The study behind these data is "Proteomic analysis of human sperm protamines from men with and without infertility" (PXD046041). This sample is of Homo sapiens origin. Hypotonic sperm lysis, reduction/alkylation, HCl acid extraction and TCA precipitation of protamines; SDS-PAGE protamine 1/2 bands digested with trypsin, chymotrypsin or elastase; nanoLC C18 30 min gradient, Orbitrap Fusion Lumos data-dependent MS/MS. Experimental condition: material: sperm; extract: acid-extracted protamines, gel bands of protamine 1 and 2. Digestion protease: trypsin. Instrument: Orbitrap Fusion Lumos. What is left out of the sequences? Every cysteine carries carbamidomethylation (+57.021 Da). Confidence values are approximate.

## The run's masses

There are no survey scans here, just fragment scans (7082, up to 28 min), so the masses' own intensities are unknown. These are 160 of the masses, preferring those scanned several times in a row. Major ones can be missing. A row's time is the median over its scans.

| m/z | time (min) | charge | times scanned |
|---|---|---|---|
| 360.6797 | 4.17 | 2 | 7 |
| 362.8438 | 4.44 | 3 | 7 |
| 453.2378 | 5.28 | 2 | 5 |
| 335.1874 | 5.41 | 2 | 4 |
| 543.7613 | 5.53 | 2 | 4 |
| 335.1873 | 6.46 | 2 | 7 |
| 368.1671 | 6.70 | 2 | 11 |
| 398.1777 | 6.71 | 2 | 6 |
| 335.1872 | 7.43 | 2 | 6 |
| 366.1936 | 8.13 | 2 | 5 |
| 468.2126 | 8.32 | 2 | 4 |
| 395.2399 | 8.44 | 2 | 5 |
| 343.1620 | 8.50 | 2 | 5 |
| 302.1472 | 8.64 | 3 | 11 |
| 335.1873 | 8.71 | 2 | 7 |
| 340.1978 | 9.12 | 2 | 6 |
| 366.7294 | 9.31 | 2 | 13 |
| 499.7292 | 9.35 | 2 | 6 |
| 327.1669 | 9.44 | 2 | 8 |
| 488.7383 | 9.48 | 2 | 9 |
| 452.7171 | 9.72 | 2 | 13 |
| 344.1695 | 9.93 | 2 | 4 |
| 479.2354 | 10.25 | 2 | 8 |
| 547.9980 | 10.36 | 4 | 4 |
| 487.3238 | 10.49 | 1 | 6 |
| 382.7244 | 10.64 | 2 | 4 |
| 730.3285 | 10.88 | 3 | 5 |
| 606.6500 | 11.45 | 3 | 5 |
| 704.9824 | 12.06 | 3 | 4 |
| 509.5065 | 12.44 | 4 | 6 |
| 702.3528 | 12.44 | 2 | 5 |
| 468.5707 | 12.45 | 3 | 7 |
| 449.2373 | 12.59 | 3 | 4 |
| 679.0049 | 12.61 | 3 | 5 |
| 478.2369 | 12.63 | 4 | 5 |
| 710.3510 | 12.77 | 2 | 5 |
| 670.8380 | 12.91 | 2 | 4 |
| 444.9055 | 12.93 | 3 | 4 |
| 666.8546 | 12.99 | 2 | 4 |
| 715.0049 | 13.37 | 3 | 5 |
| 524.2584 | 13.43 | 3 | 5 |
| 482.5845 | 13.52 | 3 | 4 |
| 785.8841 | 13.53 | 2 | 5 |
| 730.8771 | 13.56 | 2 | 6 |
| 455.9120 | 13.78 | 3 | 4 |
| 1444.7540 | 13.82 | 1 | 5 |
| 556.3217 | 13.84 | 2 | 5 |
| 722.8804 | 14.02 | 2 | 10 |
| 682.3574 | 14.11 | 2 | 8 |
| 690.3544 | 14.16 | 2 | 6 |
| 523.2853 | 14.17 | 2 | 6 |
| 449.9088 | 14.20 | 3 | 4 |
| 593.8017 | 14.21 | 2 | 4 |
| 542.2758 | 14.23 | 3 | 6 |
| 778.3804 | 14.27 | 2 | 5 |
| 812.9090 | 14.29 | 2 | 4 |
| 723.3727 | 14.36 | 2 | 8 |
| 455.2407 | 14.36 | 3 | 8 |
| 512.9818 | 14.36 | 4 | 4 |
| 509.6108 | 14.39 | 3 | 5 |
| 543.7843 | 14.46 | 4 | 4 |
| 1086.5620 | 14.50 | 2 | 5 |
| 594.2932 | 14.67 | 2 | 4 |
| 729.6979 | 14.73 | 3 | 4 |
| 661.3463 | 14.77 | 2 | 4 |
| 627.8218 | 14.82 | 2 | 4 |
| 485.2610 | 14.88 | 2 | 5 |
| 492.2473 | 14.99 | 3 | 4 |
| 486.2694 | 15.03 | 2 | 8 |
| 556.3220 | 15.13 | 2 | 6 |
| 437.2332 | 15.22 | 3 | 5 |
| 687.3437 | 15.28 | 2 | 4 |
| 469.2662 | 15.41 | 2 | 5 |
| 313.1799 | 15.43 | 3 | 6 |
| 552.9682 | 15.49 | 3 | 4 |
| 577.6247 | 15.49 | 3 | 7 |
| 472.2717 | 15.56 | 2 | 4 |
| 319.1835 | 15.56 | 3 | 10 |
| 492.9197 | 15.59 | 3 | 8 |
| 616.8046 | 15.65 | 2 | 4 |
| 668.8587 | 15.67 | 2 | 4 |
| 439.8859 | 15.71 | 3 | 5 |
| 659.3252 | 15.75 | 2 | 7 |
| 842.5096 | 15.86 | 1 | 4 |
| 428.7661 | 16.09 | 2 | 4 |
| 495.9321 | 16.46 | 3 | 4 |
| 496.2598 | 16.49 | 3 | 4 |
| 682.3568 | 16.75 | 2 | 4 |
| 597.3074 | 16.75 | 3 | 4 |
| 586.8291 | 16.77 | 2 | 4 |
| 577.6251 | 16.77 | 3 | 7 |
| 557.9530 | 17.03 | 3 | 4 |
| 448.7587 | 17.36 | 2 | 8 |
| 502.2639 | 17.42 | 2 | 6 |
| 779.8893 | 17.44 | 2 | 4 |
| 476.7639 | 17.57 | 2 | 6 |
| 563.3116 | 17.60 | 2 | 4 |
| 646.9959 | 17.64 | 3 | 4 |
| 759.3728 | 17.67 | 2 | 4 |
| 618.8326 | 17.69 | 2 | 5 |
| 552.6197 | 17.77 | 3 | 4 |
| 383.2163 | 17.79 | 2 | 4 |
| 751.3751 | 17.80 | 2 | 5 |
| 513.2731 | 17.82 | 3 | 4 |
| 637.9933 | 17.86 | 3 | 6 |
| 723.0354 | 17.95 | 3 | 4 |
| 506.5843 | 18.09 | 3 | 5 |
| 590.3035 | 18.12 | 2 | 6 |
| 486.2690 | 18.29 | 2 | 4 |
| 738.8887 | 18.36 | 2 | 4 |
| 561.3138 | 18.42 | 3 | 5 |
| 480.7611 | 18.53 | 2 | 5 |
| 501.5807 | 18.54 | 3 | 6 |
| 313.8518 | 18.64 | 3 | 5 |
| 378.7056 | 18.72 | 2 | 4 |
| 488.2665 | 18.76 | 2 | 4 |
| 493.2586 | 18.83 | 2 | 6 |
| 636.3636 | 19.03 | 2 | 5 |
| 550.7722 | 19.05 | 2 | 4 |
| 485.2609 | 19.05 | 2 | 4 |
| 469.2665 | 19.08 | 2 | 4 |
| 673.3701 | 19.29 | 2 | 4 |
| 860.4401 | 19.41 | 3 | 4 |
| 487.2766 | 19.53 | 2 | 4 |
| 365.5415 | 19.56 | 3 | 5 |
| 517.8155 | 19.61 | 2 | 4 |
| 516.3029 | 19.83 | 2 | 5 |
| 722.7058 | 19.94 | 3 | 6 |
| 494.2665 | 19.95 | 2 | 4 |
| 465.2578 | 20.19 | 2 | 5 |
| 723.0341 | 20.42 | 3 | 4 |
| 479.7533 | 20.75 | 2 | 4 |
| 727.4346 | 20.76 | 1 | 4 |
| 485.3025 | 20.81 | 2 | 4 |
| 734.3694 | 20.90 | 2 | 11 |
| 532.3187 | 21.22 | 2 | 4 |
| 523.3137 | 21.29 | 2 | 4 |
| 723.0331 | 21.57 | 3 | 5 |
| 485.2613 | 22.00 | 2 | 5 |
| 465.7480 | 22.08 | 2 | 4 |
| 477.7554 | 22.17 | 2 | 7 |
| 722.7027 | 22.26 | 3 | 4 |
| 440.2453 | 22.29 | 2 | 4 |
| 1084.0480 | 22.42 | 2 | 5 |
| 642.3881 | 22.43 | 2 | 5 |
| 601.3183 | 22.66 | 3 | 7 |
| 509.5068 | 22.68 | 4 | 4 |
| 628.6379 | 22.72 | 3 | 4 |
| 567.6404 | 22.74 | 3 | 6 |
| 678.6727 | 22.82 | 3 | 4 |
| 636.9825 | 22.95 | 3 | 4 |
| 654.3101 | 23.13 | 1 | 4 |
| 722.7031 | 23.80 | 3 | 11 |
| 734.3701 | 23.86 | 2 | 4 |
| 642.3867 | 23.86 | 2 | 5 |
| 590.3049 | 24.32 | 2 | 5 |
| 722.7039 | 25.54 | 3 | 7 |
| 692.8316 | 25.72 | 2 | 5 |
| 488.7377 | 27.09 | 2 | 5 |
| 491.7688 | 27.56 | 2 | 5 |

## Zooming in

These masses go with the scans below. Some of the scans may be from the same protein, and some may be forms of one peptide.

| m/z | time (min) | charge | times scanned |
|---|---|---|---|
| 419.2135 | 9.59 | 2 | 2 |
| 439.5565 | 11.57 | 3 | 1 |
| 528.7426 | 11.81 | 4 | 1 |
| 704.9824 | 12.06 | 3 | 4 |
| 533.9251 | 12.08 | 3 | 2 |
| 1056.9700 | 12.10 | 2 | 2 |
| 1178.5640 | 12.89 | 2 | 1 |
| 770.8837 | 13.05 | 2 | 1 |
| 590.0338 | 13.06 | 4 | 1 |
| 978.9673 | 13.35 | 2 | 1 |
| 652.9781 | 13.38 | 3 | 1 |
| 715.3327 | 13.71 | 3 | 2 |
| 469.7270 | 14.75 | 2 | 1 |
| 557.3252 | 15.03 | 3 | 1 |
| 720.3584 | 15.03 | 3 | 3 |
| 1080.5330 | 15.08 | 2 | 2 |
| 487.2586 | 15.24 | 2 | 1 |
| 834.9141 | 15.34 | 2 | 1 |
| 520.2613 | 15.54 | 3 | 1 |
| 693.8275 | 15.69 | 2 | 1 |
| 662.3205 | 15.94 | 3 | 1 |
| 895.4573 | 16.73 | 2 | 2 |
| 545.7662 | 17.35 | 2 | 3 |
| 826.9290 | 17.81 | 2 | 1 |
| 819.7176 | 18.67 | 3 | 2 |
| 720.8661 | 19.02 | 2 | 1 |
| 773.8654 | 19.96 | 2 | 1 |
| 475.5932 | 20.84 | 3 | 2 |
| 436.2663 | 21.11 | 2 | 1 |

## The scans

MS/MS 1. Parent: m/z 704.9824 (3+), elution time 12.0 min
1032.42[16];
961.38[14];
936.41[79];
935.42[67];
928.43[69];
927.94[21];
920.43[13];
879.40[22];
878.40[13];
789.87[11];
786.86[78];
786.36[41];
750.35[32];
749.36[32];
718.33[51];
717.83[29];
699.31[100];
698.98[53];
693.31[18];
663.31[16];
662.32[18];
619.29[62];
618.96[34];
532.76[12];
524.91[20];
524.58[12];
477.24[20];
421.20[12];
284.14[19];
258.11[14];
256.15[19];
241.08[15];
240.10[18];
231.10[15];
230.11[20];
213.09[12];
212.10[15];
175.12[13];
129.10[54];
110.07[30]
Peak annotations: Imm-H (110.07); y(1) (175.12); a(2) (230.11); b(2)-H2O (240.10); b(2)-NH3 (241.08); int(PW-CO) (256.15); b(2) (258.11); int(PW) (284.14); int(PWH) (421.20); y(4) (477.24); y(10)++ (532.76); y(17)+++ (619.29); y(6) (663.31); prec-H2O+++ (698.98); prec-NH3+++ (699.31); y(14)++ (718.33); y(7) (750.35); y(15)++ (786.86); y(8) (879.40); y(17)++ (928.43); y(9) (936.41); b(8)-NH3 (961.38); b(9)-NH3 (1032.42)
Peptide: QEPWHGENAKGESGQ[+0.9840]STNR (confidence 0.85) or QEPWHGENAKGESGQSTN[+0.9840]R (confidence 0.05)
Positional isomers that this scan does not fully resolve.

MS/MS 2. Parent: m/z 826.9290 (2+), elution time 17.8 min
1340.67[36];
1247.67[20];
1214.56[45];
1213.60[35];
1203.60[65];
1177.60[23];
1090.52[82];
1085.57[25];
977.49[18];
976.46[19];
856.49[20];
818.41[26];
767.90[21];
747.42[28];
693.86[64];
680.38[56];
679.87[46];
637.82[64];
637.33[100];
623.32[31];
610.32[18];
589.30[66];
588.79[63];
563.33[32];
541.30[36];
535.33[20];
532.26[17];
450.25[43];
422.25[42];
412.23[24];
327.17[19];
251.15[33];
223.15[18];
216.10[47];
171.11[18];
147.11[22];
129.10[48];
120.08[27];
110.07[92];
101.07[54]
Peak annotations: Imm-Q (101.07); Imm-H (110.07); Imm-F (120.08); int(HL-CO) (223.15); int(HL) (251.15); a(4) (422.25); b(4) (450.25); a(5) (535.33); b(5) (563.33); b(10)++ (588.79); b(10)++ M+1 (589.30); b(11)++ (637.33); b(12)++ (693.86); y(6) (747.42); prec-NH3++ (818.41); y(9) (1090.52); y(10) (1203.60); y(11) (1340.67)
Peptide: LAQHLNNDRNPLFT (confidence 0.99)

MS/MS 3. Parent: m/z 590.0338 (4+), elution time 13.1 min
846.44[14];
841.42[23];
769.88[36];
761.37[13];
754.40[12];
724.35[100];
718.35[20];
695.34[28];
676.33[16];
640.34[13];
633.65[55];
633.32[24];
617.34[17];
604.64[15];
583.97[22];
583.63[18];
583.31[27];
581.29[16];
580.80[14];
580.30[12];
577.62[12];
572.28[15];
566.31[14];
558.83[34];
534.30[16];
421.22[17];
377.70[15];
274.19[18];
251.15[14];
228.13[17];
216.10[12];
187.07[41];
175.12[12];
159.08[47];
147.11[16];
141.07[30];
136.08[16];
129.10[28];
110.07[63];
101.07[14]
Peak annotations: Imm-Q (101.07); Imm-H (110.07); a(2) (159.08); y(1) (175.12); b(2) (187.07); int(QS) (216.10); y(6)++ (377.70); y(7)++ (421.22); y(9)++ (534.30); y(10)-NH3++ (583.31); y(15)+++ (604.64); y(5) (617.34); y(16)+++ (633.65); y(17)+++ (676.33); y(18)+++ (695.34); y(19)+++ (724.35); y(6) (754.40); y(7) (841.42)
Peptide: GESGQSTN[+0.9840]REQDLLSHEQKGR (confidence 0.35) or GESGQ[+0.9840]STNREQDLLSHEQKGR (confidence 0.30) or GESGQSTNREQ[+0.9840]DLLSHEQKGR (confidence 0.25) or GESGQSTNREQDLLSHEQKGR isolated at M+1 (confidence 0.05)

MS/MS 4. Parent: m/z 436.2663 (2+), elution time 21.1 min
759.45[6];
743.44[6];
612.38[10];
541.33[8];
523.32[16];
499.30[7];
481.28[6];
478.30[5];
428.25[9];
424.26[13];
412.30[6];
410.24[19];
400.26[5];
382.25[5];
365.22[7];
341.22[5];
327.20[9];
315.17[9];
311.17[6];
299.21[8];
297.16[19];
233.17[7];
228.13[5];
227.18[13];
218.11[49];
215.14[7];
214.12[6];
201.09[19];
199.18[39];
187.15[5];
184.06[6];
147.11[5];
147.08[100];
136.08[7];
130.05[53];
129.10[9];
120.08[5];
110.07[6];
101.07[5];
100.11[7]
Peak annotations: Imm-Q (101.07); y(1)-NH3 (130.05); y(1) (147.08); int(TI-CO) (187.15); a(2) (199.18); y(2)-NH3 (201.09); int(GGV) (214.12); int(TI) (215.14); y(2) (218.11); b(2) (227.18); int(LGG) (228.13); int(GGVT) (315.17); int(LGGV) (327.20); b(4) (341.22); b(6)-H2O (523.32); b(6) (541.33)
Peptide: LLGGVTIAQ (confidence 0.99)

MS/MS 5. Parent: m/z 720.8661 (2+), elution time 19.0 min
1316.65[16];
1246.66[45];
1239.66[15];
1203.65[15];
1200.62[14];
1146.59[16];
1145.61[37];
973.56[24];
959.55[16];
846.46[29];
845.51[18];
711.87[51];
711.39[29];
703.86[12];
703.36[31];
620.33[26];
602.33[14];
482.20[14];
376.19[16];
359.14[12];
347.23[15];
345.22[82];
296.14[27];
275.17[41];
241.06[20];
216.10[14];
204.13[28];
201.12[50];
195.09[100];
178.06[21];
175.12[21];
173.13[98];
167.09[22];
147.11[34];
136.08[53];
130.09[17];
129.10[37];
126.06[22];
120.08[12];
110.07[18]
Peak annotations: Imm-H (110.07); y(1)-H2O (129.10); y(1)-NH3 (130.09); y(1) (147.11); a(2) (167.09); b(2) (195.09); b(3) (296.14); y(3) (347.23); b(5) (482.20); prec-H2O++ (711.87); y(8) (846.46); y(9) (959.55); y(11) (1145.61); y(12) (1246.66)
Peptide: GHTGEIGLDDVSLK (confidence 0.90)

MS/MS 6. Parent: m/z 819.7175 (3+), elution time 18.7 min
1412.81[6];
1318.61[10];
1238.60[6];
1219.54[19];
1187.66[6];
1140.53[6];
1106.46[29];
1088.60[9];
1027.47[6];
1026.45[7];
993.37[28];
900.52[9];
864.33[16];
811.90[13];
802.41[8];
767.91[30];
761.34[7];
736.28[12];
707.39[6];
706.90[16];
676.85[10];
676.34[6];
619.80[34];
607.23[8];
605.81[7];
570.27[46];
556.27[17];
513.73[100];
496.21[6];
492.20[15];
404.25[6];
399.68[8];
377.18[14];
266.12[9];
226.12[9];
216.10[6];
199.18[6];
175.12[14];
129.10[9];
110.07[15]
Peak annotations: Imm-H (110.07); y(1) (175.12); b(2) (266.12); y(3) (377.18); b(8)++ (399.68); y(4) (492.20); b(10)++ (513.73); b(11)++ (570.27); y(5) (607.23); b(12)++ (619.80); b(13)++ (676.34); y(6) (736.28); y(7) (864.33); y(8) (993.37); b(10) (1026.45); y(9) (1106.46); y(10) (1219.54); b(12) (1238.60); y(11) (1318.61)
Peptide: HQHGSHGGLDIVIIEQEDDSDR (confidence 0.99)

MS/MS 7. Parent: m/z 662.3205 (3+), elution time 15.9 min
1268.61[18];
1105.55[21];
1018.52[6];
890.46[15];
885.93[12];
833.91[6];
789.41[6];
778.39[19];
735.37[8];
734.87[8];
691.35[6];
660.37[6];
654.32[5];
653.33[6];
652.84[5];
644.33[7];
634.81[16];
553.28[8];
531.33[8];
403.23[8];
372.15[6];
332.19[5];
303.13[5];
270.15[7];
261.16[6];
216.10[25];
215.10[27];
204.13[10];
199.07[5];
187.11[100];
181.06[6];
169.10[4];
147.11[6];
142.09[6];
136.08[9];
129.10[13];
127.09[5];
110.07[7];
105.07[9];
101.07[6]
Peak annotations: Imm-Q (101.07); y(1)-H2O (129.10); Imm-Y (136.08); y(1) (147.11); a(2) (187.11); y(2) (204.13); b(2) (215.10); int(SQ) (216.10); int(SQS) (303.13); y(3) (332.19); y(4) (403.23); y(5) (531.33); y(10)++ (553.28); y(11)++ (634.81); y(6) (660.37); y(12)++ (691.35); y(13)++ (734.87); y(13)++ M+1 (735.37); y(14)++ (778.39); y(7) (789.41); y(15)-NH3++ (833.91); y(16)++ (885.93); y(8) (890.46); y(9) (1018.52); y(10) (1105.55); y(11) (1268.61)
Peptide: DVSQSSIYSQTEEKAQGK (confidence 0.99)

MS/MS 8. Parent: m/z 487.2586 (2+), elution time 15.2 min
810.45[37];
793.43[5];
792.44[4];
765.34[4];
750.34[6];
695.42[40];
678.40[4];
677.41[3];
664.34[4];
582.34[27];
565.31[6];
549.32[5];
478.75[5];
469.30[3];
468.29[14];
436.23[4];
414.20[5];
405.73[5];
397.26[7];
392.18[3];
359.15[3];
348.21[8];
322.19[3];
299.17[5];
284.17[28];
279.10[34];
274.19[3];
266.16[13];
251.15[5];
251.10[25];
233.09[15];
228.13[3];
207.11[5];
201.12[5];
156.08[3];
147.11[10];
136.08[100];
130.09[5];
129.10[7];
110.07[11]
Peak annotations: Imm-H (110.07); y(1)-H2O (129.10); y(1)-NH3 (130.09); Imm-Y (136.08); y(1) (147.11); a(2) (201.12); y(2)-H2O (266.16); y(2) (284.17); int(LAH) (322.19); b(7)++ (414.20); y(4) (468.29); prec-NH3++ (478.75)
Peptide: VENYLAHK (confidence 0.20) or VEYNLAHK (confidence 0.10)
Two adjacent residues could be the other way round.

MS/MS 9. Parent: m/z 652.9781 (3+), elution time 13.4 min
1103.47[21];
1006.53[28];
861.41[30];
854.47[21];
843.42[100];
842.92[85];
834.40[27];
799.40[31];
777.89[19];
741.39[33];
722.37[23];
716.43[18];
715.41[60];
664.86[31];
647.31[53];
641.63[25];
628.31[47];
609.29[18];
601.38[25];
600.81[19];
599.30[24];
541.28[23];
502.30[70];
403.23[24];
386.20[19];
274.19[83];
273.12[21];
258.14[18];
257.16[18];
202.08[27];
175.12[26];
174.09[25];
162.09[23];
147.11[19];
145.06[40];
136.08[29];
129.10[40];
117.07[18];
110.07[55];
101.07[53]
Peak annotations: Imm-Q (101.07); Imm-H (110.07); a(2) (117.07); y(1)-H2O (129.10); b(2) (145.06); y(1) (147.11); y(2)-H2O (257.16); y(2)-NH3 (258.14); b(3) (273.12); y(3)-H2O (386.20); y(4) (541.28); y(5) (628.31); prec-NH3+++ (647.31); y(6) (741.39); y(13)++ (799.40); y(14)-NH3++ (834.40); y(14)++ (842.92); y(14)++ M+1 (843.42); y(7) (854.47); b(10) (1103.47)
Peptide: SGQSTNREQDLLSHEQK (confidence 0.90)

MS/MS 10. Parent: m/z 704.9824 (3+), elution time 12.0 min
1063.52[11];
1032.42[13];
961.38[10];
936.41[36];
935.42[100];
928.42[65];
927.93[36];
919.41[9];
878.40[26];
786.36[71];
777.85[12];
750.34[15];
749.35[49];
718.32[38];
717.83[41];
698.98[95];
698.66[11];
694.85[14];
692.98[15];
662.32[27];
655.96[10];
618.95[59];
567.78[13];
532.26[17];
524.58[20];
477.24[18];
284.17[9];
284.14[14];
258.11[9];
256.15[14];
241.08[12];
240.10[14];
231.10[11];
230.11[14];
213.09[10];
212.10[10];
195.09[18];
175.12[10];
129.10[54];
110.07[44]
Peak annotations: Imm-H (110.07); y(1) (175.12); a(2) (230.11); b(2)-H2O (240.10); b(2)-NH3 (241.08); int(PW-CO) (256.15); b(2) (258.11); int(PW) (284.14); y(4) (477.24); y(10)++ (532.26); y(11)++ (567.78); y(6) (662.32); prec-H2O+++ (698.98); y(14)++ (718.32); y(7) (749.35); y(15)-H2O++ (777.85); y(8) (878.40); y(17)-H2O++ (919.41); y(17)++ (928.42); y(9) (935.42); b(8)-H2O (961.38); b(9)-H2O (1032.42); y(10) (1063.52)
Peptide: QEPWHGEN[+0.9840]AKGESGQSTNR (confidence 0.40) or Q[+0.9840]EPWHGENAKGESGQSTNR (confidence 0.15) or QEPWHGENAKGESGQSTNR isolated at M+1 (confidence 0.10)

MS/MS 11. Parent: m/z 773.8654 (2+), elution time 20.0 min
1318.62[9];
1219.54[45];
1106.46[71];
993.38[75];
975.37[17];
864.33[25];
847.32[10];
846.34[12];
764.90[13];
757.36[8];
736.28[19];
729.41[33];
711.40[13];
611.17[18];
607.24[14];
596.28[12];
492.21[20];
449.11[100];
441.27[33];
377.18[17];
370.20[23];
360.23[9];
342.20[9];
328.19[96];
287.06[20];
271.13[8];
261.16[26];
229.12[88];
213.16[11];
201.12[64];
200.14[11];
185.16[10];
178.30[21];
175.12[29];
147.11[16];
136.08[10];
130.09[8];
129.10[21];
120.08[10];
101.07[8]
Against scan 6, the neutral mass is about 910.41 Da lighter. Recurring here: that scan's y(4), y(5), y(6), y(7), y(8), y(9), y(10) and y(11). Moved by the same mass: that scan's b(12) to 328.19 (b(3) here).
Peak annotations: Imm-Q (101.07); y(1) (175.12); int(IV-CO) (185.16); a(2) (201.12); int(IV) (213.16); b(2) (229.12); b(3) (328.19); y(3) (377.18); b(4) (441.27); y(4) (492.21); y(5) (607.24); y(6) (736.28); y(7) (864.33); y(8)-H2O (975.37); y(8) (993.38); y(9) (1106.46); y(10) (1219.54); y(11) (1318.62)
Peptide: DIVIIEQEDDSDR (confidence 0.99)

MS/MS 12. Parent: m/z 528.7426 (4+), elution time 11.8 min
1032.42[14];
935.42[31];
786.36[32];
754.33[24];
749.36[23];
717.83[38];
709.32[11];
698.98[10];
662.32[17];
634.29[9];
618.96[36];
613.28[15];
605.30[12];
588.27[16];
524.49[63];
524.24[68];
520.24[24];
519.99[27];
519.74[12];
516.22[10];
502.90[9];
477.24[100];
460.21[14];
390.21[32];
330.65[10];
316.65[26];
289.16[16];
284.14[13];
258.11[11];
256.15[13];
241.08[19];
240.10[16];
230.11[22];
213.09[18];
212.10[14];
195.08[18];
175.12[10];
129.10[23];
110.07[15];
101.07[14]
Against scan 1, this peptide measures about 0.98 Da lighter. Recurring here: scan 1's b(2), y(1) and y(4). Shifted by that mass, divided by the ion's charge: scan 1's y(6) to 662.32, y(7) to 749.36, y(9) to 935.42, y(14)++ to 717.83, y(15)++ to 786.36.
Peak annotations: a(1) (101.07); Imm-H (110.07); y(1) (175.12); a(2) (230.11); b(2)-H2O (240.10); b(2)-NH3 (241.08); int(PW-CO) (256.15); b(2) (258.11); int(PW) (284.14); y(2) (289.16); b(5)-H2O++ (330.65); y(3) (390.21); y(4)-NH3 (460.21); y(4) (477.24); b(9)-H2O++ (516.22); prec-H2O++++ (524.24); prec-NH3++++ (524.49); y(5)-NH3 (588.27); y(5) (605.30); y(17)+++ (618.96); y(6) (662.32); y(14)-NH3++ (709.32); y(14)++ (717.83); y(7) (749.36); b(14)++ (754.33); y(15)++ (786.36); y(9) (935.42); b(9)-NH3 (1032.42)
Peptide: QEPWHGENAKGESGQSTNR (confidence 0.99)

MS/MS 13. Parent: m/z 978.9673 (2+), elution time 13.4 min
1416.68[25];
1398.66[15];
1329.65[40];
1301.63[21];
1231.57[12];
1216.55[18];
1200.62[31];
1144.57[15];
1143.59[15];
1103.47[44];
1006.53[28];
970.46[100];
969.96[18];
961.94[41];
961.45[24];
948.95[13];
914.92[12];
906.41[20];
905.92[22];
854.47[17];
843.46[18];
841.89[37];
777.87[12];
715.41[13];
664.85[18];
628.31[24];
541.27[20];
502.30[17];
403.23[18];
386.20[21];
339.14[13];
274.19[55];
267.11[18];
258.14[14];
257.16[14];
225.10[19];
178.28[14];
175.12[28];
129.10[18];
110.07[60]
The same neutral mass as scan 9, in a different charge state and at about the same time. The peaks in common include that scan's b(10), y(4), y(5) and y(7).
Peak annotations: Imm-H (110.07); y(1)-H2O (129.10); int(SH) (225.10); y(2)-H2O (257.16); y(2)-NH3 (258.14); int(HE) (267.11); y(3)-H2O (386.20); y(4) (541.27); y(5) (628.31); b(15)++ (841.89); y(7) (854.47); b(16)++ (905.92); prec-H2O++ (969.96); prec-NH3++ (970.46); b(10) (1103.47); b(11) (1216.55); b(12) (1329.65); b(13)-H2O (1398.66); b(13) (1416.68)
Peptide: SGQSTNREQDLLSHEQK (confidence 0.80)

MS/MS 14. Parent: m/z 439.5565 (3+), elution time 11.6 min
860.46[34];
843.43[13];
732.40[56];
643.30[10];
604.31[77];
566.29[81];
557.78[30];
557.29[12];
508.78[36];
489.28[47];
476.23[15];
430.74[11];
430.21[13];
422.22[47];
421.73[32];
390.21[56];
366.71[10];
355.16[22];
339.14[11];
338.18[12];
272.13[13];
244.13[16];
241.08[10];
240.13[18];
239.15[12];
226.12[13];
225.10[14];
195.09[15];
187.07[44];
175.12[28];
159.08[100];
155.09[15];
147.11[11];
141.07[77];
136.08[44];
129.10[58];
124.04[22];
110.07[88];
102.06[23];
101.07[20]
Peak annotations: Imm-Q (101.07); Imm-E (102.06); a(2) (159.08); y(1) (175.12); b(2) (187.07); int(KD) (244.13); y(6)++ (366.71); y(3) (390.21); y(7)-H2O++ (421.73); y(7)-NH3++ (422.22); y(7)++ (430.74); y(4) (489.28); y(9)++ (508.78); y(10)-NH3++ (557.29); y(5) (604.31); y(6) (732.40); y(7)-NH3 (843.43); y(7) (860.46)
Peptide: GENGVQKDVSQR (confidence 0.99)

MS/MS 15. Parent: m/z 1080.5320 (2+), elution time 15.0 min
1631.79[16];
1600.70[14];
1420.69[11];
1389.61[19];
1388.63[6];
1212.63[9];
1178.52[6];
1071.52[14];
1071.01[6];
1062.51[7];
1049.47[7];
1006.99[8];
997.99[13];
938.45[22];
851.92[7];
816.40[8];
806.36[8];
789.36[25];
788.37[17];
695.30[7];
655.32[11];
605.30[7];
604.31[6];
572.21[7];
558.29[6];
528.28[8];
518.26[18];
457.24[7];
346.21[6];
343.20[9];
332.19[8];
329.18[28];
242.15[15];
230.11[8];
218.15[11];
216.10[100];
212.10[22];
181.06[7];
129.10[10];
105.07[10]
Peak annotations: y(1)-H2O (129.10); int(PN) (212.10); b(2) (216.10); y(2) (218.15); int(QI) (242.15); b(3) (329.18); y(3) (332.19); b(4) (457.24); y(5) (518.26); b(5) (528.28); y(6) (655.32); y(14)++ (816.40); y(15)++ (851.92); y(8) (938.45); b(18)-H2O++ (997.99); b(18)++ (1006.99); y(9)-H2O (1049.47); prec-NH3++ (1071.52); y(10)-NH3 (1178.52); y(12) (1420.69); y(14) (1631.79)
Peptide: SQIQAPNPKQEPWHGENAK isolated at M+1 (confidence 0.99)

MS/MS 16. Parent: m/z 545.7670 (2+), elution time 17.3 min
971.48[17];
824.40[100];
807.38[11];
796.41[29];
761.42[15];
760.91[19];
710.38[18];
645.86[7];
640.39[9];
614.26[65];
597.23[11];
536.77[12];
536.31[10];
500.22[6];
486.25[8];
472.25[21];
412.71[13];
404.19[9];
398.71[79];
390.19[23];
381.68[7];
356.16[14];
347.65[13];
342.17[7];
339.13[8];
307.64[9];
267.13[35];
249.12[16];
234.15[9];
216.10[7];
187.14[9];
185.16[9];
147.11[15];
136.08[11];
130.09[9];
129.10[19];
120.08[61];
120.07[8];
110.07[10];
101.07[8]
Against scan 2, this peptide measures about 562.32 Da lighter. Moved by the same mass, divided by the ion's charge: scan 2's b(10)++ to 307.64 (b(5)++ here), b(11)++ to 356.16 (b(6)++ here), b(12)++ to 412.71 (b(7)++ here).
Peak annotations: y(1) (120.07); Imm-F (120.08); y(2)-H2O (249.12); y(2) (267.13); b(5)++ (307.64); b(6)-NH3++ (347.65); b(6)++ (356.16); b(7)-NH3++ (404.19); b(7)++ (412.71); b(4) (500.22); b(5)-NH3 (597.23); b(5) (614.26); a(7) (796.41); b(7)-NH3 (807.38); b(7) (824.40); b(8) (971.48)
Peptide: NNDRNPLFT (confidence 0.98)

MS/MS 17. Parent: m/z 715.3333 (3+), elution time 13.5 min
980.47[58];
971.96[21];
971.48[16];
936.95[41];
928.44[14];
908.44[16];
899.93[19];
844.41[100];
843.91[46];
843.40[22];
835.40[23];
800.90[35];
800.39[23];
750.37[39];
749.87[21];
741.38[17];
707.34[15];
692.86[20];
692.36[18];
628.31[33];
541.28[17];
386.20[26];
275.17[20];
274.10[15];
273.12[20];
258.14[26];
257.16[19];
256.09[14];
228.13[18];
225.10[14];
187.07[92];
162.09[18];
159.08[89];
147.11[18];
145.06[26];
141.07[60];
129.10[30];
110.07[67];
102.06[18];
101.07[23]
Compared with scan 9, the neutral mass is about 187.07 Da heavier. Recurring here: scan 9's y(1), y(4), y(5) and y(6).
Peak annotations: Imm-Q (101.07); Imm-E (102.06); Imm-H (110.07); y(1)-H2O (129.10); y(1) (147.11); a(2) (159.08); b(2) (187.07); b(3)-H2O (256.09); y(2)-H2O (257.16); y(2)-NH3 (258.14); int(SGQ) (273.12); b(3) (274.10); y(2) (275.17); y(3)-H2O (386.20); y(4) (541.28); y(5) (628.31); y(11)++ (692.36); y(11)++ M+1 (692.86); y(6) (741.38); y(14)++ (843.40)
Peptide: GESGQSTNREQ[+0.9840]DLLSHEQK (confidence 0.50) or GESGQSTN[+0.9840]REQDLLSHEQK (confidence 0.40)
Positional isomers that this scan does not fully resolve.

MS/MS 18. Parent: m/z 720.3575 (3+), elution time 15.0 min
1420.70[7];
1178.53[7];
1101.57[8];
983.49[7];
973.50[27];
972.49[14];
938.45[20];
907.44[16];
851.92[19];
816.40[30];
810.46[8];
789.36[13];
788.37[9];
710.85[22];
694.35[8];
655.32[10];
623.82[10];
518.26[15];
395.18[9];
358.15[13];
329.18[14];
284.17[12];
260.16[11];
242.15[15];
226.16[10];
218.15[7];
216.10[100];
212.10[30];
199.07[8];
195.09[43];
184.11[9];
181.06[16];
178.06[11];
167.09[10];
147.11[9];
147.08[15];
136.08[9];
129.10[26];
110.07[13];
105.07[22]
Peak annotations: Imm-H (110.07); y(1)-H2O (129.10); y(1) (147.11); int(HG-CO) (167.09); int(PN-CO) (184.11); int(HG) (195.09); b(2)-NH3 (199.07); int(PN) (212.10); b(2) (216.10); y(2) (218.15); int(PK) (226.16); int(QI) (242.15); b(3) (329.18); y(5) (518.26); y(6) (655.32); int(PNPKQE) (694.35); y(12)++ (710.85); y(14)++ (816.40); y(15)++ (851.92); y(16)-NH3++ (907.44); y(8) (938.45); y(17)++ (972.49); y(10)-NH3 (1178.53); y(12) (1420.70)
Peptide: SQIQAPNPKQEPWHGENAK (confidence 0.99)

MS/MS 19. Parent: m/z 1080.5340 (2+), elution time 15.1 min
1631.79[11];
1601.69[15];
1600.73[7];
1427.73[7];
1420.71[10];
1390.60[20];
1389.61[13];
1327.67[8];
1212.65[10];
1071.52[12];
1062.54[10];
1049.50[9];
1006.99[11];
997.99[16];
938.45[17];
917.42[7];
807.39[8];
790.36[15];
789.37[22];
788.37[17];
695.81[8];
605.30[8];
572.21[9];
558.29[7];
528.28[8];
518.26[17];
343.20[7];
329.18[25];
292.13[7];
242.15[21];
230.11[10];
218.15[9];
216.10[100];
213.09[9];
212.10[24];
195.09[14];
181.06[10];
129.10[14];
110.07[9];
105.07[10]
Peak annotations: Imm-H (110.07); y(1)-H2O (129.10); int(HG) (195.09); int(PN) (212.10); b(2) (216.10); y(2) (218.15); int(QI) (242.15); b(3) (329.18); y(5) (518.26); b(5) (528.28); y(14)-H2O++ (807.39); y(8) (938.45); b(18)-H2O++ (997.99); prec-NH3++ (1071.52); y(12) (1420.71); y(14) (1631.79)
Peptide: SQIQAPNPKQEPWHGENAK isolated at M+1 (confidence 0.90)

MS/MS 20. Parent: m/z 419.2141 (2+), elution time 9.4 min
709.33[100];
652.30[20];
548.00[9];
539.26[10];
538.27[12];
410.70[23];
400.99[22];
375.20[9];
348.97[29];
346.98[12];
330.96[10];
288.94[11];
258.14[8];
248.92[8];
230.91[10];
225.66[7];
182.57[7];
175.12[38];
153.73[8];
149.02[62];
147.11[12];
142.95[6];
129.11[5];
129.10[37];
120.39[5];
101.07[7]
Peak annotations: y(1) (175.12); y(3) (375.20); prec-NH3++ (410.70); y(4) (538.27); y(5) (652.30); y(6) (709.33)
Peptide: KGNYAER (confidence 0.99)

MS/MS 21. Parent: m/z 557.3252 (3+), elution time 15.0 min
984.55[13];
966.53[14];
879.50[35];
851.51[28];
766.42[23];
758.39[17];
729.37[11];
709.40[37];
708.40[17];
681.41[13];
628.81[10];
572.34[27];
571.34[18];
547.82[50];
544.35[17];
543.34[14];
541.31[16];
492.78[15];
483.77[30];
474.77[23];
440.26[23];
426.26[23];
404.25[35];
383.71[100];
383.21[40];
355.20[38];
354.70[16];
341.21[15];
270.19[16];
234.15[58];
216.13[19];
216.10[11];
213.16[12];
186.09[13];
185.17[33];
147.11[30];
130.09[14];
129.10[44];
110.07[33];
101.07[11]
Peak annotations: y(1)-H2O (129.10); y(1)-NH3 (130.09); y(1) (147.11); b(2) (216.10); b(7)++ (383.71); b(8)++ (440.26); b(9)-H2O++ (474.77); b(9)++ (483.77); b(7) (766.42); a(8) (851.51); b(8) (879.50); b(9) (966.53)
Peptide: TNRPPLSLSRMIRK isolated at M+1 (confidence 0.30)

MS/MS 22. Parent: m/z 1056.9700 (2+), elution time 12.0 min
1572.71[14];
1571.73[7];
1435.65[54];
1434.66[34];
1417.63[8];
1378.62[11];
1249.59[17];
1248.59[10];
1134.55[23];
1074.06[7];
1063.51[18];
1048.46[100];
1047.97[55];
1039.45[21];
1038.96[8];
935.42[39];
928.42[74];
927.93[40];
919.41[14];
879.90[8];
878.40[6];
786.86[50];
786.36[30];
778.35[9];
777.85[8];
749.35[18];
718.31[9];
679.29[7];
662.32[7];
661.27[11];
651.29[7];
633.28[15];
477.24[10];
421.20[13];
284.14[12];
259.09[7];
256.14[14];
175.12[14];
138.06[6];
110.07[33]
Same neutral mass as scan 1, at another charge and at about the same time. A modification may sit on another residue here, which would move the fragments between the two sites. The peaks in common include that scan's y(1), y(4), y(15)++ and y(17)++.
Peak annotations: Imm-H (110.07); y(1) (175.12); int(PW-CO) (256.14); int(PW) (284.14); int(PWH) (421.20); y(4) (477.24); b(5)-NH3 (661.27); y(6) (662.32); y(7) (749.35); y(15)-H2O++ (777.85); y(15)-NH3++ (778.35); y(15)++ (786.86); y(8) (878.40); y(16)++ (879.90); y(17)-H2O++ (919.41); y(17)++ (928.42); y(9) (935.42); prec-H2O++ (1047.97); prec-NH3++ (1048.46); y(10) (1063.51); y(11) (1134.55); y(12) (1249.59); y(13) (1378.62); y(14)-H2O (1417.63); y(14) (1435.65); y(15) (1572.71)
Peptide: QEPWHGEN[+0.9840]AKGESGQSTNR (confidence 0.60) or Q[+0.9840]EPWHGENAKGESGQSTNR (confidence 0.40)
Positional isomers that this scan does not fully resolve.

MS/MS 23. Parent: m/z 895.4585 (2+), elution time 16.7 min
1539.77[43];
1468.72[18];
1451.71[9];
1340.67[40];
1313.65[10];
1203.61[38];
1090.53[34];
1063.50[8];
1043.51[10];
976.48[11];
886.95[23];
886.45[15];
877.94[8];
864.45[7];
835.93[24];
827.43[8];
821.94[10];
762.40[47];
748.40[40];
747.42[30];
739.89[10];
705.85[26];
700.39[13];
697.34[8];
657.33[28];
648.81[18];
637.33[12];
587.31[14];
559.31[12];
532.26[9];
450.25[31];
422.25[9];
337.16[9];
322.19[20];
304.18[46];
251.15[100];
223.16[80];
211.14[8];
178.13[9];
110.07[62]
Compared with scan 2, the neutral mass is about 137.06 Da heavier. The peaks in common include scan 2's y(6), y(9), y(10) and y(11). Shifted by that mass, divided by the ion's charge: that scan's b(4) to 587.31 (b(5) here), b(5) to 700.39 (b(6) here), b(10)++ to 657.33 (b(11)++ here), b(11)++ to 705.85 (b(12)++ here), b(12)++ to 762.40 (b(13)++ here).
Peak annotations: Imm-H (110.07); int(PL) (211.14); a(2) (223.16); b(2) (251.15); b(3)-H2O (304.18); b(3) (322.19); int(AQH) (337.16); a(4) (422.25); b(4) (450.25); a(5) (559.31); b(5) (587.31); b(11)-NH3++ (648.81); b(11)++ (657.33); b(12)-NH3++ (697.34); b(6) (700.39); b(12)++ (705.85); y(6) (747.42); b(13)++ (762.40); b(14)++ (835.93); prec-H2O++ (886.45); prec-NH3++ (886.95); y(8) (976.48); b(9) (1043.51); y(9) (1090.53); y(10) (1203.61); b(11) (1313.65); y(11) (1340.67); y(12)-NH3 (1451.71); y(12) (1468.72); y(13) (1539.77)
Peptide: HLAQHLNNDRNPLFT (confidence 0.99)

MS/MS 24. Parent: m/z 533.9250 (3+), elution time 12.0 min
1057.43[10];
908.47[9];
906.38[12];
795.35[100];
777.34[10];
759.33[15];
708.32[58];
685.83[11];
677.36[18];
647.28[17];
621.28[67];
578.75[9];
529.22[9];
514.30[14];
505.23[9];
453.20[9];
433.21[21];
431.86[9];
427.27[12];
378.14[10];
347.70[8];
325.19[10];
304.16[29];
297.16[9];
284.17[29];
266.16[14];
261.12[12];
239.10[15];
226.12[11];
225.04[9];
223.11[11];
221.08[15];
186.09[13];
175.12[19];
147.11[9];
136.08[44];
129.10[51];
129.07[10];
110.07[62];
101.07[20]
Peak annotations: Imm-Q (101.07); Imm-Y (136.08); y(1) (175.12); b(2) (186.09); b(3)-NH3 (297.16); y(2) (304.16); b(4) (427.27); y(3) (433.21); y(8)-H2O++ (453.20); b(5) (514.30); y(5) (621.28); b(6) (677.36); y(6) (708.32); y(7)-H2O (777.34); y(7) (795.35); y(8)-NH3 (906.38)
Peptide: ANKISYQSSSTEER (confidence 0.99)

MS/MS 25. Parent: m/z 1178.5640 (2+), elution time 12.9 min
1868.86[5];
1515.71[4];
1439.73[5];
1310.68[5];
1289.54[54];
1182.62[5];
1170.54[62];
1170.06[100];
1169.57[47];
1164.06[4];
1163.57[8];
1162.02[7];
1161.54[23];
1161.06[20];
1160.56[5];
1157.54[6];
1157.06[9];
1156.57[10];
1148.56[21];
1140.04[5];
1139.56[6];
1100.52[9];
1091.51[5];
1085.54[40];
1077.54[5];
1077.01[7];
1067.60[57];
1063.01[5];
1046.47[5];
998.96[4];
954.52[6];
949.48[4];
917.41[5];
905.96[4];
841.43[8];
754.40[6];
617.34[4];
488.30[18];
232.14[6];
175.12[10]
Peak annotations: y(1) (175.12); y(2) (232.14); y(4) (488.30); y(5) (617.34); y(6) (754.40); y(7) (841.43); y(15)++ (905.96); b(9) (917.41); y(16)++ (949.48); y(8) (954.52); b(18)++ (998.96); b(10) (1046.47); b(19)++ (1063.01); y(9) (1067.60); y(19)++ (1085.54); b(20)++ (1091.51); prec-H2O++ (1169.57); prec-NH3++ (1170.06); y(10) (1182.62); b(12) (1289.54); y(11) (1310.68); y(12) (1439.73); b(14) (1515.71); b(17) (1868.86)
Peptide: GESGQSTNREQDLLSHEQKGR (confidence 0.99)

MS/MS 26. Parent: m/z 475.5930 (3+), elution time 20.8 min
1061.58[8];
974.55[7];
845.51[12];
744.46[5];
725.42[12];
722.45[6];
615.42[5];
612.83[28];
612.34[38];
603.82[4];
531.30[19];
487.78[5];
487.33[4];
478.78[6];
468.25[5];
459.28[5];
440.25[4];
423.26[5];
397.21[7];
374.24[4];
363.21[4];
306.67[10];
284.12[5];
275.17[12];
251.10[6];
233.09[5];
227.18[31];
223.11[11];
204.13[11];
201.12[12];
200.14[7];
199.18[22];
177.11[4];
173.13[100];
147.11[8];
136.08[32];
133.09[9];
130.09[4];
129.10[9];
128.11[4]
Peak annotations: y(1)-H2O (129.10); y(1)-NH3 (130.09); Imm-Y (136.08); y(1) (147.11); a(2) (173.13); b(2) (201.12); y(2) (204.13); int(YS-CO) (223.11); int(YS-H2O) (233.09); int(YS) (251.10); y(3) (275.17); y(4) (374.24); y(8)++ (423.26); y(9)-H2O++ (478.78); y(5) (487.33); y(9)++ (487.78); y(10)++ (531.30); y(11)-H2O++ (603.82); y(11)++ (612.83); y(6) (615.42); y(7) (744.46); y(8) (845.51); y(9) (974.55); y(10) (1061.58)
Peptide: SIYSQ[+0.9840]TEKLVAGK (confidence 0.99)

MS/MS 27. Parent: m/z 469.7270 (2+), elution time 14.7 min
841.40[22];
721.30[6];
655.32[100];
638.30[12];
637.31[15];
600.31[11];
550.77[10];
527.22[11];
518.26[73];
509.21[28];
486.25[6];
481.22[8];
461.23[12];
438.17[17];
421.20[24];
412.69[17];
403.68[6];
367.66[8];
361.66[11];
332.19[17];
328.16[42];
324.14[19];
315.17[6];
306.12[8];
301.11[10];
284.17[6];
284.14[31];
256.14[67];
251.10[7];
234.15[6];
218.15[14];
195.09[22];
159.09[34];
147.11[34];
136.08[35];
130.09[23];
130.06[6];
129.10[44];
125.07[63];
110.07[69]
Relative to scan 18, the neutral mass is about 1220.61 Da lighter. The peaks in common include that scan's y(1), y(2), y(5) and y(6).
Peak annotations: Imm-H (110.07); y(1)-H2O (129.10); y(1)-NH3 (130.09); y(1) (147.11); Imm-W (159.09); int(HG) (195.09); y(2) (218.15); a(2) (256.14); b(2) (284.14); int(GEN) (301.11); y(3)-NH3 (315.17); y(6)++ (328.16); y(3) (332.19); y(7)-NH3++ (412.69); b(3) (421.20); int(HGEN) (438.17); y(4) (461.23); y(5) (518.26); y(6)-H2O (637.31); y(6)-NH3 (638.30); y(6) (655.32); b(6) (721.30); y(7) (841.40)
Peptide: PWHGENAK (confidence 0.99)

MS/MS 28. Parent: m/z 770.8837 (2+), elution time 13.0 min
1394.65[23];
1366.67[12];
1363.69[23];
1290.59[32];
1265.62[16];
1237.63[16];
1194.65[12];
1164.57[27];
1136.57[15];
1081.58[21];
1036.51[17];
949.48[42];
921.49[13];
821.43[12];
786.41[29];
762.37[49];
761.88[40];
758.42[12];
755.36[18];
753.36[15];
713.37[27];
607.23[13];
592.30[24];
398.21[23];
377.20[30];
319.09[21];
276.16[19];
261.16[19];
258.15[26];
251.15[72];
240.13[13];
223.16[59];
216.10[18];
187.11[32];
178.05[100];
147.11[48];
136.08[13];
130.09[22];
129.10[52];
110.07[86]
Peak annotations: y(1)-H2O (129.10); y(1)-NH3 (130.09); Imm-Y (136.08); y(1) (147.11); a(2) (187.11); int(SQ) (216.10); y(2)-H2O (258.15); y(2) (276.16); y(3) (377.20); y(5) (592.30); y(12)++ (713.37); y(6) (755.36); a(7) (758.42); prec-H2O++ (761.88); prec-NH3++ (762.37); b(7) (786.41); a(8) (921.49); b(8) (949.48); b(9) (1036.51); a(10) (1136.57); b(10) (1164.57); b(11) (1265.62); a(12) (1366.67); b(12) (1394.65)
Peptide: DVSQRSIYSQTEK (confidence 0.99)

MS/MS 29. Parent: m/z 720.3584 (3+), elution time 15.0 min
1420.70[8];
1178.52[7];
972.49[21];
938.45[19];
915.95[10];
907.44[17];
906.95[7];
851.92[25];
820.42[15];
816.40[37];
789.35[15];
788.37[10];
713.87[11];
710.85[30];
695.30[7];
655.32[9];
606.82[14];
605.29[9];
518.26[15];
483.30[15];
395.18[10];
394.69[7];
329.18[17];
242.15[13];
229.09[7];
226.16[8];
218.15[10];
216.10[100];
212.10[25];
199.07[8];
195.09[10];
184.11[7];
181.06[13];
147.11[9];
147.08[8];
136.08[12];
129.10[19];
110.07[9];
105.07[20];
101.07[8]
Same precursor as scan 18 and at about the same time. Recurring here: that scan's y(5), y(6), y(8), y(12), y(12)++, y(14)++, y(15)++ and y(17)++.
Peak annotations: Imm-Q (101.07); Imm-H (110.07); y(1)-H2O (129.10); y(1) (147.11); int(PN-CO) (184.11); int(HG) (195.09); b(2)-NH3 (199.07); int(PN) (212.10); b(2) (216.10); y(2) (218.15); int(PK) (226.16); int(QI) (242.15); b(3) (329.18); y(5) (518.26); y(6) (655.32); y(12)++ (710.85); y(14)++ (816.40); y(15)++ (851.92); y(16)-H2O++ (906.95); y(16)-NH3++ (907.44); y(16)++ (915.95); y(8) (938.45); y(17)++ (972.49); y(10)-NH3 (1178.52); y(12) (1420.70)
Peptide: SQIQAPNPKQEPWHGENAK (confidence 0.99)

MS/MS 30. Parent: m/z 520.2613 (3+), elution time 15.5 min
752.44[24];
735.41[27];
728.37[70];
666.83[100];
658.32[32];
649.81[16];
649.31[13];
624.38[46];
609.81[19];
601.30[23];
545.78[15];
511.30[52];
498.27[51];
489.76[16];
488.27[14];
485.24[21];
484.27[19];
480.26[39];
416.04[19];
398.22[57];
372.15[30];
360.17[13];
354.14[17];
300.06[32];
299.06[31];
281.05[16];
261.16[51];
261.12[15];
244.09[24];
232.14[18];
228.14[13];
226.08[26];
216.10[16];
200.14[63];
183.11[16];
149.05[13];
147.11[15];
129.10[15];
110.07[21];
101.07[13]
Peak annotations: nothing assigned
Peptide: unassigned

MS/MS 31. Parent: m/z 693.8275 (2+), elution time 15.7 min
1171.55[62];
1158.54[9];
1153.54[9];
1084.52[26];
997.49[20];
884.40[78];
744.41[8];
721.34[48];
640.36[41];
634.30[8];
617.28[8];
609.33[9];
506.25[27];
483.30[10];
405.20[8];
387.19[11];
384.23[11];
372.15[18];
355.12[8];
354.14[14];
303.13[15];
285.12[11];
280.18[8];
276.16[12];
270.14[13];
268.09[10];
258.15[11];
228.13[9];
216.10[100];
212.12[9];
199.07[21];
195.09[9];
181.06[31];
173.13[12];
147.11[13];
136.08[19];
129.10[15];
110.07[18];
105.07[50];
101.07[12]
Peak annotations: Imm-Q (101.07); y(1)-H2O (129.10); Imm-Y (136.08); y(1) (147.11); b(2)-NH3 (199.07); b(2) (216.10); y(2)-H2O (258.15); y(2) (276.16); b(3)-H2O (285.12); b(3) (303.13); b(4)-H2O (372.15); y(3)-H2O (387.19); y(3) (405.20); y(4) (506.25); y(5)-NH3 (617.28); y(5) (634.30); y(6) (721.34); y(7) (884.40); y(8) (997.49); y(9) (1084.52); y(10)-H2O (1153.54); y(10) (1171.55)
Peptide: SQSSIYSQTEEK (confidence 0.90)

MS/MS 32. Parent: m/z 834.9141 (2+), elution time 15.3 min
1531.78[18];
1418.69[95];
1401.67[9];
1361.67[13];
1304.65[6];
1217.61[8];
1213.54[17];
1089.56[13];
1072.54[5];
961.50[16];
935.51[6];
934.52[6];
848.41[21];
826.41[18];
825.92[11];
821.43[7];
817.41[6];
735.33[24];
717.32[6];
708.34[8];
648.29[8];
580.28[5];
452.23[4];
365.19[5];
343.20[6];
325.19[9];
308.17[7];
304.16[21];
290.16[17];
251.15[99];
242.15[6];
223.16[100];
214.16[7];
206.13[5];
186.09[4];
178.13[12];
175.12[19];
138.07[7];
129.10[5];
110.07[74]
Peak annotations: Imm-H (110.07); y(1)-H2O (129.10); a(2) (214.16); b(2) (242.15); b(3)-H2O (325.19); b(3) (343.20); prec-H2O++ (825.92); prec-NH3++ (826.41); y(10) (1213.54)
Peptide: QITIPSQEQEH[+15.9949]SQK (confidence 0.30) or HSQVGQGQSSGPRTSR (confidence 0.10) or QITIP[+15.9949]SQEQEHSQK (confidence 0.05)

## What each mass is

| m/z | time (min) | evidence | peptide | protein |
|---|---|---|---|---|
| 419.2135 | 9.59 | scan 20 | KGNYAER | H2AC1 (or a close relative) |
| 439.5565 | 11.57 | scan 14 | GENGVQKDVSQR | SEMG1 |
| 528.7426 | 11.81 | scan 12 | QEPWHGENAKGESGQSTNR | SEMG1 |
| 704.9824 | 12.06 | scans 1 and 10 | QEPWHGENAKGESGQ[+0.9840]STNR (site uncertain) | SEMG1 |
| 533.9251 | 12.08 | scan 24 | ANKISYQSSSTEER | SEMG1 |
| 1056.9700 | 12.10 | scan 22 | QEPWHGEN[+0.9840]AKGESGQSTNR (site uncertain) | SEMG1 |
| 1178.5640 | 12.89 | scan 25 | GESGQSTNREQDLLSHEQKGR | SEMG1 |
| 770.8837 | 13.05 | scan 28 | DVSQRSIYSQTEK | SEMG1 |
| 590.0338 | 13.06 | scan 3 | GESGQSTN[+0.9840]REQDLLSHEQKGR (modification uncertain) | SEMG1 |
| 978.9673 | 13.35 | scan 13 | SGQSTNREQDLLSHEQK (uncertain) | SEMG1, if the peptide is right |
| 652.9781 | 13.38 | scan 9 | SGQSTNREQDLLSHEQK | SEMG1 |
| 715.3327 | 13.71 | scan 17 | GESGQSTNREQ[+0.9840]DLLSHEQK (site uncertain) | SEMG1 |
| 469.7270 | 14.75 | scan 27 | PWHGENAK | SEMG1 |
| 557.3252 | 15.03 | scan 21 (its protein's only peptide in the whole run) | TNRPPLSLSRMIRK isolated at M+1 (only a guess) | RPL18, if the peptide is right (rests on one peptide) |
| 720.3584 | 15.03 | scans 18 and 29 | SQIQAPNPKQEPWHGENAK | SEMG1 |
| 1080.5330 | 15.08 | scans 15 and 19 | SQIQAPNPKQEPWHGENAK isolated at M+1 | SEMG1 |
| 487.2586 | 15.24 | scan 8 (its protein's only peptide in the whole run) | VENYLAHK (only a guess) | ZFPM2, if the peptide is right (rests on one peptide) |
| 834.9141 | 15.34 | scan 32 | QITIPSQEQEH[+15.9949]SQK (only a guess) | SEMG1, if the peptide is right |
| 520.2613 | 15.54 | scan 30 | unassigned | - |
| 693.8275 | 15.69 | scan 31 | SQSSIYSQTEEK | SEMG1 |
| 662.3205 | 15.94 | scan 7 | DVSQSSIYSQTEEKAQGK | SEMG1 |
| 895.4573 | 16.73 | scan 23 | HLAQHLNNDRNPLFT | SEMG1 |
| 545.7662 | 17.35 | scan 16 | NNDRNPLFT | SEMG1 |
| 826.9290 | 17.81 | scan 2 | LAQHLNNDRNPLFT | SEMG1 |
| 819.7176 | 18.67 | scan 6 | HQHGSHGGLDIVIIEQEDDSDR | SEMG1 |
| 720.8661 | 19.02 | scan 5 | GHTGEIGLDDVSLK | NPNT |
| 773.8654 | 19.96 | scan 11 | DIVIIEQEDDSDR | SEMG1 |
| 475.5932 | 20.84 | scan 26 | SIYSQ[+0.9840]TEKLVAGK | SEMG1 |
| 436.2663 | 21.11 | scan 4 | LLGGVTIAQ | H2AC1 (or a close relative) |

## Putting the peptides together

- Scans 1, 2, 3, 6, 7, 9, 11, 12, 14, 15, 16, 17, 18, 19, 22, 23, 24, 25, 26, 27, 28, 29 and 31: 17 peptides of Semenogelin-1 (SEMG1, P04279). These scans cover residues 283-296, 308-325 and 361-462 of its 462 residues. Scans 10, 13 and 32 may belong here too.
- Scans 4 and 20: 2 peptides of Histone H2A type 1-A (H2AC1, Q96QV6). These scans cover residues 37-43 and 97-105 of its 131 residues. Each could also come from a close relative.